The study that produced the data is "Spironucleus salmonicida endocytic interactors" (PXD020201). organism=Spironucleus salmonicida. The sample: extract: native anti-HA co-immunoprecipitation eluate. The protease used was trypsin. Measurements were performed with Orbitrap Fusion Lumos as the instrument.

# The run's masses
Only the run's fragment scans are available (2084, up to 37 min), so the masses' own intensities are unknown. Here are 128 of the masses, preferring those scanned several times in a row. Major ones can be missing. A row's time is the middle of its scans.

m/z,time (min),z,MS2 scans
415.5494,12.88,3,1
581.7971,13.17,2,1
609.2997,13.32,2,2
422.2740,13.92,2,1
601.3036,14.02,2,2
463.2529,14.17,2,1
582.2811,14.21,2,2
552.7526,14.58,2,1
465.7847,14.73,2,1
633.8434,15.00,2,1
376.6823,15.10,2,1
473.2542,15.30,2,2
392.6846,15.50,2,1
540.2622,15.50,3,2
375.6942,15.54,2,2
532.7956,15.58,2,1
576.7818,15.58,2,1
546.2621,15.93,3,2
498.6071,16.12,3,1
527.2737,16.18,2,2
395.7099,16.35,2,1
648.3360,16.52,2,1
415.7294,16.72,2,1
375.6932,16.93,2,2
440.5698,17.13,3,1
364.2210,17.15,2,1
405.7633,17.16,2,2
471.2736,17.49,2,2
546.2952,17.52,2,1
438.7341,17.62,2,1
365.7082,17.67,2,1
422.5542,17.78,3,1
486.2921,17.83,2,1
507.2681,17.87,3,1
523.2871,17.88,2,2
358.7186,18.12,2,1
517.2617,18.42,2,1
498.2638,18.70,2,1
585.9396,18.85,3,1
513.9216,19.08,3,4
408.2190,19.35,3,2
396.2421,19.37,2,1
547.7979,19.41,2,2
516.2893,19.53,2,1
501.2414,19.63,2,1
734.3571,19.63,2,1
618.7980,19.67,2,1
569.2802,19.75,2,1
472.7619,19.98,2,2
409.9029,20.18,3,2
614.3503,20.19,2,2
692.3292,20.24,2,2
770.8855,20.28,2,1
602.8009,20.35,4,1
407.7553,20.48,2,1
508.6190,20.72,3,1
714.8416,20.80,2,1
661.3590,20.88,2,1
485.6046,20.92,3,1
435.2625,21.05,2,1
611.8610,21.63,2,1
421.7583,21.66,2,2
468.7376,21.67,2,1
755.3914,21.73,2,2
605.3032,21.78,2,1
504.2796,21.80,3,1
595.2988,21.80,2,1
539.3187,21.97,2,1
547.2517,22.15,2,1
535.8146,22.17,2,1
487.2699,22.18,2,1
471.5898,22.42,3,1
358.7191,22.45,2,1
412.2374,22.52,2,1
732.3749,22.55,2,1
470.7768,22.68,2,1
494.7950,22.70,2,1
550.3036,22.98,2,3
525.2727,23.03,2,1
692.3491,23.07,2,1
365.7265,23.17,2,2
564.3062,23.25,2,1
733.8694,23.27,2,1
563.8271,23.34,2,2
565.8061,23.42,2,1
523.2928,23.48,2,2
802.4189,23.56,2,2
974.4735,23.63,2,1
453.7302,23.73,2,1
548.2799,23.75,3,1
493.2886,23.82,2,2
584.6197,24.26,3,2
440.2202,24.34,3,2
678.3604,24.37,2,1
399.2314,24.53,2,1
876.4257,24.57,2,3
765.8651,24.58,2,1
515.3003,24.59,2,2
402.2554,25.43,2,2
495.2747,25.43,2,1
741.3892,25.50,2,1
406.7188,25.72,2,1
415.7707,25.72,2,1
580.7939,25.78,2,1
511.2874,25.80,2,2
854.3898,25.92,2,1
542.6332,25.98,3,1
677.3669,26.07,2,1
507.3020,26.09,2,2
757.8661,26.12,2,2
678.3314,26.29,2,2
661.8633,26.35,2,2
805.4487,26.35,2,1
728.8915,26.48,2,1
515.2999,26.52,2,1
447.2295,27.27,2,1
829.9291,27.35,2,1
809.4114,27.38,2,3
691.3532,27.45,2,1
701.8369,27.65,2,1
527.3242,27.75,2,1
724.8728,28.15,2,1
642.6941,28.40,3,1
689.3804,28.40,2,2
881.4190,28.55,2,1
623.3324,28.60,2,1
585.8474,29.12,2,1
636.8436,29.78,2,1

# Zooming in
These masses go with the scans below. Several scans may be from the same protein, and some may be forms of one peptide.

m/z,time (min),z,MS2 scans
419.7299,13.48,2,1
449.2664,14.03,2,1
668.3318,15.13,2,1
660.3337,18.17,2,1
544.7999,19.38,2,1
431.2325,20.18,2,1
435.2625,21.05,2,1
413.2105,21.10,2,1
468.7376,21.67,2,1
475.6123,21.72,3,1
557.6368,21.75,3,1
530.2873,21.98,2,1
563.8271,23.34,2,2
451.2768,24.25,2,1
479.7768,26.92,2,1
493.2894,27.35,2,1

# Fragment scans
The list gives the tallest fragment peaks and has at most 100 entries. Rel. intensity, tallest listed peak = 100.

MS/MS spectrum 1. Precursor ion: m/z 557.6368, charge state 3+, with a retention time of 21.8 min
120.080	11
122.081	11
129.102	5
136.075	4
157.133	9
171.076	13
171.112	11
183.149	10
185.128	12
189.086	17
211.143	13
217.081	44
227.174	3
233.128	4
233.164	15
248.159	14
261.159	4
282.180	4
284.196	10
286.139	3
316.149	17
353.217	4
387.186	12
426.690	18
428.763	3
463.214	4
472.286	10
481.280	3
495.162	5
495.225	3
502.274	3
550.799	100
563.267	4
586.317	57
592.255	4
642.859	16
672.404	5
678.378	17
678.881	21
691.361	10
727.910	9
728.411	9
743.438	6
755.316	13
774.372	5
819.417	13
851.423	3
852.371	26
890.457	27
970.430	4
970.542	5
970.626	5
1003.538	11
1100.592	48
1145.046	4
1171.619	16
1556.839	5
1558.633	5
Ions assigned: y2 +TK at 248.159 | y5 +EGE at 563.267 | y6 +K at 691.361 | y7 +Q at 819.417 | y8 +A at 890.457 | y9 +L at 1003.538 | y9++ at 502.274 | y10 +P at 1100.592 | y10++ at 550.799 | y11 +A at 1171.619 | y11++ at 586.317 | y12++ +I at 642.859 | y13++ +A at 678.378 | y14++ +V at 727.910 | b2 +TD at 217.081 | b3 +V at 316.149 | b4 +A at 387.186 | y1-H2O at 129.102 | a2 at 189.086 | int. AI-CO at 157.133 | int. VA at 171.112 | int. PL-CO at 183.149 | int. AI at 185.128 | int. PL at 211.143 | int. IAP at 282.180 | int. VAI at 284.196 | int. DVA at 286.139 | int. AIAP at 353.217 | y13++ 13C at 678.881 | y14++ 13C at 728.411
Assignment: TDVAIAPLAQKEGETK (high)
Source protein: tryptophan--tRNA ligase (SS50377_23782, A0A9P8RYT3)

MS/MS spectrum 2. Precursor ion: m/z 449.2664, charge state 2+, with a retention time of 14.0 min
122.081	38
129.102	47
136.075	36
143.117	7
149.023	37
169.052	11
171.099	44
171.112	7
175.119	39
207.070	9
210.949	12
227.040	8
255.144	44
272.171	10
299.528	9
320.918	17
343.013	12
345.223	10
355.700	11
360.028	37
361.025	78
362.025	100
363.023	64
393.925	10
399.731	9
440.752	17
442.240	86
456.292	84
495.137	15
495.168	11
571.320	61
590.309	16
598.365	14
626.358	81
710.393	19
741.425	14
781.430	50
Ions assigned: y1 +R at 175.119 | y2 +P at 272.171 | y4 +IA at 456.292 | y5 +D at 571.320 | y7++ +AR at 399.731 | b2 +VA at 171.112 | b4 +RD at 442.240 | b6 +IA at 626.358 | y2-NH3 at 255.144 | y6-NH3 at 710.393 | y6-NH3++ at 355.700 | y7-NH3 at 781.430 | a2 at 143.117 | a6 at 598.365 | precursor-NH3++ at 440.752
Assignment: VARDIAPR (high)
Source protein: tryptophan--tRNA ligase (SS50377_23782, A0A9P8RYT3)

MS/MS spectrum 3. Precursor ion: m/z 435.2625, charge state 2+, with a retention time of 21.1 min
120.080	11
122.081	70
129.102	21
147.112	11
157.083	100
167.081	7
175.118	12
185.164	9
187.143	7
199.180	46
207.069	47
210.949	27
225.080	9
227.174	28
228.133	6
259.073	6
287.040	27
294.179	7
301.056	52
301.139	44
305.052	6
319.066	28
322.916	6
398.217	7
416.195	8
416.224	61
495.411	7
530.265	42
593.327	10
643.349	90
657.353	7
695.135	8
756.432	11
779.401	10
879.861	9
Ions assigned: y1 +R at 175.118 | y4 +PSG at 416.224 | y5 +N at 530.265 | y6 +I at 643.349 | y7 +L at 756.432 | b2 +IL at 227.174 | y4-H2O at 398.217 | a2 at 199.180
Assignment: ILINPSGR (high)
Source protein: methionine adenosyltransferase (SS50377_17592, V6LEX8)

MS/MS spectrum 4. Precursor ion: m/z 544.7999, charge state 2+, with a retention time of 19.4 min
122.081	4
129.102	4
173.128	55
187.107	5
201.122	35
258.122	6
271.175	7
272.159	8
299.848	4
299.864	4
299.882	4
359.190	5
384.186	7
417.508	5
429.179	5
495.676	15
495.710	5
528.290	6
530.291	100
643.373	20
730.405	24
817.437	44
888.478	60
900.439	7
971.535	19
Ions assigned: none made
Assignment: unidentified

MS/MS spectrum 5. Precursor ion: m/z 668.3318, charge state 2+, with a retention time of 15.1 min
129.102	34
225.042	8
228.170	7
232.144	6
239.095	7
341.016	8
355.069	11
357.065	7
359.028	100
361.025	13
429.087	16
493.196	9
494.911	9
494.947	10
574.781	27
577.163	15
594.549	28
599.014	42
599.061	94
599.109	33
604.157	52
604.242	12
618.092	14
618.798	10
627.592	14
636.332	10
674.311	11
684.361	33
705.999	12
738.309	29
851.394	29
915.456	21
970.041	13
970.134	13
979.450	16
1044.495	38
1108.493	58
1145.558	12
Ions assigned: y6 at 738.309 | y7 +I at 851.394 | y8 +Q at 979.450 | y9 +E at 1108.493 | y10++ +K at 618.798 | b2 +VK at 228.170 | y6-CH4SO at 674.311 | y8-CH4SO at 915.456 | y9-CH4SO at 1044.495 | precursor-CH4SO++ at 636.332
Assignment: VKEQISDDM(+15.99)VR (high)
Source protein: tryptophan--tRNA ligase (SS50377_23782, A0A9P8RYT3)

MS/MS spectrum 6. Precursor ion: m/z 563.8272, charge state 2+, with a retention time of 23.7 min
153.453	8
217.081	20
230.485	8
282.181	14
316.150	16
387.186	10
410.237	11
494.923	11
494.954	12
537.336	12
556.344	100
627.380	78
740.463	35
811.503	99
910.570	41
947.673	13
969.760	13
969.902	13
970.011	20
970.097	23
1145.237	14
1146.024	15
Compared with scan 1, this peptide measures about 544.25 Da lighter. The peaks in common include that scan's b2, b3 and b4. Shifted by that mass: scan 1's y10 to 556.344 (y5 here), y11 to 627.380 (y6 here).
Ions assigned: y5 at 556.344 | y6 +A at 627.380 | y7 +I at 740.463 | y8 +A at 811.503 | y9 +V at 910.570 | b2 +TD at 217.081 | b3 +V at 316.150 | b4 +A at 387.186 | int. IAP at 282.181 | int. PLAQ at 410.237
Assignment: TDVAIAPLAQK (high)
Source protein: tryptophan--tRNA ligase (SS50377_23782, A0A9P8RYT3)

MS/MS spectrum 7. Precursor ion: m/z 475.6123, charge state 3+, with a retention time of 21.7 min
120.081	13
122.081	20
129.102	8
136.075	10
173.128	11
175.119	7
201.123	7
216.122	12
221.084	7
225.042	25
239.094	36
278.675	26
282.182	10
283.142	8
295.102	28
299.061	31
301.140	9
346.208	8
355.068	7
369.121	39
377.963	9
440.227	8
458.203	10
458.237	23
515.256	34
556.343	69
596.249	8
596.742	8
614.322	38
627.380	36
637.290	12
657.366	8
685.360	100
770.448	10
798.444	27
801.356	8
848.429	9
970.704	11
Against scan 6, the neutral mass is about 298.18 Da heavier. Shared peaks include that scan's y5 and y6. Moved by the same mass: that scan's b2 to 515.256 (b5 here), b3 to 614.322 (b6 here), b4 to 685.360 (b7 here).
Ions assigned: y3 +AQK at 346.208 | y5 +PL at 556.343 | y5++ at 278.675 | y6 +A at 627.380 | b5 at 515.256 | b6 +V at 614.322 | b7 +A at 685.360 | b8 +I at 798.444 | y1-H2O at 129.102 | a7 at 657.366 | a8 at 770.448 | int. IAP at 282.182
Assignment: AARTDVAIAPLAQK (fairly high)
Source protein: tryptophan--tRNA ligase (SS50377_23782, A0A9P8RYT3)

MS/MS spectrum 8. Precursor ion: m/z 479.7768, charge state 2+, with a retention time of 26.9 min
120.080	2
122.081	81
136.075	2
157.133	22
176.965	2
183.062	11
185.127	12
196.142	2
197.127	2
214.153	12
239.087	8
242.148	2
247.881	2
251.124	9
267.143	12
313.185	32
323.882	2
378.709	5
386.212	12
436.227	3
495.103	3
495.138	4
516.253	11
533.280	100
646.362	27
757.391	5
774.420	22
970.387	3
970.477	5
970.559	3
Ions assigned: y4 at 436.227 | y5 +P at 533.280 | y5++ at 267.143 | y6 +L at 646.362 | y7 +Q at 774.420 | b2 +AI at 185.127 | b3 +Q at 313.185 | y5-NH3 at 516.253 | y7-NH3 at 757.391 | a2 at 157.133 | int. IQ-CO at 214.153 | int. IQ at 242.148 | F immonium at 120.080
Assignment: AIQLPGGRF (high)
Source protein: Cyclin (SS50377_10532, V6LYI2)

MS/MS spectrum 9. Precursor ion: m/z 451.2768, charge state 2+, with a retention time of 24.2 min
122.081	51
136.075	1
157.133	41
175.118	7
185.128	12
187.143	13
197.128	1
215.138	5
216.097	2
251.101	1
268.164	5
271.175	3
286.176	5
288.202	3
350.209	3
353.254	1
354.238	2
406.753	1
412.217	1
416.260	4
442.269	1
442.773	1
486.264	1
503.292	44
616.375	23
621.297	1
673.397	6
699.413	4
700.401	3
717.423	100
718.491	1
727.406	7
Ions assigned: y1 +R at 175.118 | y2 +L at 288.202 | y3 +Q at 416.260 | y4 +S at 503.292 | y5 +L at 616.375 | y6 +T at 717.423 | b2 +AI at 185.128 | b3 +T at 286.176 | y2-NH3 at 271.175 | y4-NH3 at 486.264 | y6-H2O at 699.413 | y6-NH3 at 700.401 | y6-H2O++ at 350.209 | y7-H2O++ at 406.753 | b3-H2O at 268.164 | a2 at 157.133 | precursor-H2O++ at 442.269 | int. IT-CO at 187.143 | int. IT-H2O at 197.128 | int. IT at 215.138 | int. SQ at 216.097 | precursor-H2O++ 13C at 442.773
Assignment: AITLSQLR (high)
Source protein: tryptophan--tRNA ligase (SS50377_23782, A0A9P8RYT3)

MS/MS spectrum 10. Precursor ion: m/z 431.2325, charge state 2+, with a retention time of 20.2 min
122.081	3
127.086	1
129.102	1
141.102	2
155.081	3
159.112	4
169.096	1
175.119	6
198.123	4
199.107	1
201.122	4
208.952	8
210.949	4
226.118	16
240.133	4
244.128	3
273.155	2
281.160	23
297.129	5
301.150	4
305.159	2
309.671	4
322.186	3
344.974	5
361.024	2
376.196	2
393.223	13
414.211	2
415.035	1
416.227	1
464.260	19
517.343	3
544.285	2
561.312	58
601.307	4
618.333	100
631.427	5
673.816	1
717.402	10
Ions assigned: y1 +R at 175.119 | y2 +F at 322.186 | y3 +A at 393.223 | y4 +A at 464.260 | y5 +P at 561.312 | y5++ at 281.160 | y6 +G at 618.333 | y6++ at 309.671 | y7 +V at 717.402 | b3 +GSV at 244.128 | b4 +G at 301.150 | y2-NH3 at 305.159 | y3-NH3 at 376.196 | y5-NH3 at 544.285 | y6-NH3 at 601.307 | b3-H2O at 226.118 | a4 at 273.155 | int. GP-CO at 127.086 | int. PA-CO at 141.102 | int. GP at 155.081 | int. PA at 169.096 | int. PAA at 240.133
Assignment: GSVGPAAFR (high)
Source protein: Ribosomal protein L2 (SS50377_15865, V6LKR5)

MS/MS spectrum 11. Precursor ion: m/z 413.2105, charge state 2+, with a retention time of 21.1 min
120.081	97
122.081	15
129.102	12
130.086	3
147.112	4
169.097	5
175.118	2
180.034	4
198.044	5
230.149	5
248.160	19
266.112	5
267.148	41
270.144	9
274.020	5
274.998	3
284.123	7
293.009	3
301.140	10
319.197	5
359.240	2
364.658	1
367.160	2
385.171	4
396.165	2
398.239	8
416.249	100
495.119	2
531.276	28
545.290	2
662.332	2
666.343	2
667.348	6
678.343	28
Ions assigned: y1 +K at 147.112 | y2 +T at 248.160 | y3 +A at 319.197 | y4 +P at 416.249 | y5 +D at 531.276 | y6 +F at 678.343 | y1-H2O at 129.102 | y1-NH3 at 130.086 | y2-H2O at 230.149 | y4-H2O at 398.239 | a2 at 267.148 | int. PA at 169.097 | int. PAT at 270.144 | int. DPA at 284.123 | int. DPAT at 385.171 | F immonium at 120.081
Assignment: FFDPATK (high)
Source protein: Uncharacterized protein (SS50377_17764, V6LDV3)

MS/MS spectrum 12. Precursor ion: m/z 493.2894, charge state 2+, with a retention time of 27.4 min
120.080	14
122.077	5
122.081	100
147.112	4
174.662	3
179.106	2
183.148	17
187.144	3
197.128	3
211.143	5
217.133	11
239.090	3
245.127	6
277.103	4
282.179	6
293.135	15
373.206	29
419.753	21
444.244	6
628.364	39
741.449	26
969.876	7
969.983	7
Ions assigned: y1 +K at 147.112 | y3 +PE at 373.206 | y4 +A at 444.244 | y6 +AL at 628.364 | y7 +I at 741.449 | y8++ +P at 419.753 | b2 +FP at 245.127 | a2 at 217.133 | int. PI-CO at 183.148 | int. PI at 211.143 | int. PIA at 282.179 | F immonium at 120.080
Assignment: FPIALAPEK (high)
Source protein: Uncharacterized protein (SS50377_17764, V6LDV3)

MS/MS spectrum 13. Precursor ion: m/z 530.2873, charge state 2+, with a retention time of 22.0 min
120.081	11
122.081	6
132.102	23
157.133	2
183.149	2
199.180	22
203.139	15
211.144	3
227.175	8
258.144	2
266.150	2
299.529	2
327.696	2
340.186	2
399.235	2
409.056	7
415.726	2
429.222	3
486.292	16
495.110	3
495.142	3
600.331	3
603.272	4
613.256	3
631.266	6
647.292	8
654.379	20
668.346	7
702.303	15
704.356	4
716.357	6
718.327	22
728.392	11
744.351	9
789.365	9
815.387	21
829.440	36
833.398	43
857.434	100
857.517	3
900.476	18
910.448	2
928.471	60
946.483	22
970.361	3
Ions assigned: y1 +L at 132.102 | y2 +A at 203.139 | y6 at 704.356 | y7 +E at 833.398 | y8 +L at 946.483 | b2 +LL at 227.175 | b6 at 728.392 | b7 +E at 857.434 | b7++ at 429.222 | b8 +A at 928.471 | y7-H2O at 815.387 | a2 at 199.180 | a7 at 829.440 | a8 at 900.476 | int. LER at 399.235
Assignment: LLERESEAL (high)
Source protein: Uncharacterized protein (SS50377_17764, V6LDV3)

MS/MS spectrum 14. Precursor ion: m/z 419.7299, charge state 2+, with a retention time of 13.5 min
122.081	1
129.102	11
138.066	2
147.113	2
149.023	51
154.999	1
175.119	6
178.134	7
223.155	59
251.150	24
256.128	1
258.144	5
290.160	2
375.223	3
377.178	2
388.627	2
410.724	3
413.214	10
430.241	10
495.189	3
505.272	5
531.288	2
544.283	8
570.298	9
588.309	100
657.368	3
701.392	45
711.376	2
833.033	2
Ions assigned: y1 +R at 175.119 | y4 +PGT at 430.241 | y5 +T at 531.288 | y6 +G at 588.309 | y7 +I at 701.392 | b2 +HI at 251.150 | y4-NH3 at 413.214 | y6-H2O at 570.298 | b3-H2O at 290.160 | a2 at 223.155 | precursor-H2O++ at 410.724 | int. GTP at 256.128
Assignment: HIGTPGTR (high)
Source protein: Ribosomal protein L2 (SS50377_15865, V6LKR5)

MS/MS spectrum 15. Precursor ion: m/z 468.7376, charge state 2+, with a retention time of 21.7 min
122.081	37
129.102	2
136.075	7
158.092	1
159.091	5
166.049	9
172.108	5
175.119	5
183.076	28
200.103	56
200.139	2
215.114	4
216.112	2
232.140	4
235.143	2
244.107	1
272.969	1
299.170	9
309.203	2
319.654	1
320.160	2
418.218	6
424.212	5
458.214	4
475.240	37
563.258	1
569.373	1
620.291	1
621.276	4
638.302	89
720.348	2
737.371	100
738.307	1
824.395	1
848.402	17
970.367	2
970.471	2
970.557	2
Ions assigned: y1 +R at 175.119 | y2 +G at 232.140 | y3 +W at 418.218 | y4 +G at 475.240 | y5 +Y at 638.302 | y5++ at 319.654 | y6 +V at 737.371 | b2 +AQ at 200.103 | b3 +V at 299.170 | y1-NH3 at 158.092 | y2-NH3 at 215.114 | y4-NH3 at 458.214 | y5-NH3 at 621.276 | y6-NH3 at 720.348 | y7-NH3 at 848.402 | b2-NH3 at 183.076 | a2 at 172.108 | int. GW-CO at 216.112 | int. GW at 244.107 | int. VYG at 320.160 | Y immonium at 136.075 | W immonium at 159.091
Assignment: AQVYGWGR (high)
Source protein: tryptophan--tRNA ligase (SS50377_23782, A0A9P8RYT3)

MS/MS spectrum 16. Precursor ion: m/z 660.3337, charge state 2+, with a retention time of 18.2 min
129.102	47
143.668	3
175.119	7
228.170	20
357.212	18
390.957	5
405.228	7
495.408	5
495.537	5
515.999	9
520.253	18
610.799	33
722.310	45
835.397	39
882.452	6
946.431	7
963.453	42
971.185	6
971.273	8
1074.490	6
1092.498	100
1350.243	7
Against scan 5, the neutral mass is about 16.00 Da lighter. Shared peaks include scan 5's b2. Shifted by that mass, divided by the ion's charge: scan 5's y6 to 722.310, y7 to 835.397, y8 to 963.453, y9 to 1092.498, y10++ to 610.799.
Ions assigned: y1 +R at 175.119 | y3 +MV at 405.228 | y4 +D at 520.253 | y6 +SD at 722.310 | y7 +I at 835.397 | y8 +Q at 963.453 | y9 +E at 1092.498 | y10++ +K at 610.799 | b2 +VK at 228.170 | b3 +E at 357.212 | y8-NH3 at 946.431 | y9-H2O at 1074.490
Assignment: VKEQISDDMVR (high)
Source protein: tryptophan--tRNA ligase (SS50377_23782, A0A9P8RYT3)

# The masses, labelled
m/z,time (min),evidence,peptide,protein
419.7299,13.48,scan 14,HIGTPGTR,Ribosomal protein L2 (V6LKR5)
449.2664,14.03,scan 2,VARDIAPR,tryptophan--tRNA ligase (A0A9P8RYT3)
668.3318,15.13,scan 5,VKEQISDDM(+15.99)VR,tryptophan--tRNA ligase (A0A9P8RYT3)
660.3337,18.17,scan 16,VKEQISDDMVR,tryptophan--tRNA ligase (A0A9P8RYT3)
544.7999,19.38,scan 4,unassigned,-
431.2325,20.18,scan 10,GSVGPAAFR,Ribosomal protein L2 (V6LKR5)
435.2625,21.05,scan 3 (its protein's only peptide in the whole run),ILINPSGR,methionine adenosyltransferase (V6LEX8) (rests on one peptide)
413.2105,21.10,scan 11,FFDPATK,Uncharacterized protein (V6LDV3)
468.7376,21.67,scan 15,AQVYGWGR,tryptophan--tRNA ligase (A0A9P8RYT3)
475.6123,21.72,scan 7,AARTDVAIAPLAQK,tryptophan--tRNA ligase (A0A9P8RYT3)
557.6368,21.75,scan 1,TDVAIAPLAQKEGETK,tryptophan--tRNA ligase (A0A9P8RYT3)
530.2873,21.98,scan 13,LLERESEAL,Uncharacterized protein (V6LDV3)
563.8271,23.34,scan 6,TDVAIAPLAQK,tryptophan--tRNA ligase (A0A9P8RYT3)
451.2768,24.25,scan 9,AITLSQLR,tryptophan--tRNA ligase (A0A9P8RYT3)
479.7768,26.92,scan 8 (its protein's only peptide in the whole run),AIQLPGGRF,Cyclin (V6LYI2) (rests on one peptide)
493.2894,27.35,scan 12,FPIALAPEK,Uncharacterized protein (V6LDV3)

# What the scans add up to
- Scans 1, 2, 5, 6, 7, 9, 15 and 16: 7 peptides of tryptophan--tRNA ligase (SS50377_23782, A0A9P8RYT3). These scans cover residues 171-178, 221-239, 275-282 and 404-422 of its 428 residues.
- Scans 10 and 14: 2 peptides of Ribosomal protein L2 (SS50377_15865, V6LKR5). These scans cover residues 21-29 and 217-224 of its 250 residues.
- Scans 11, 12 and 13: 3 peptides of Uncharacterized protein (SS50377_17764, V6LDV3). These scans cover residues 131-139, 364-370 and 479-487 of its 487 residues.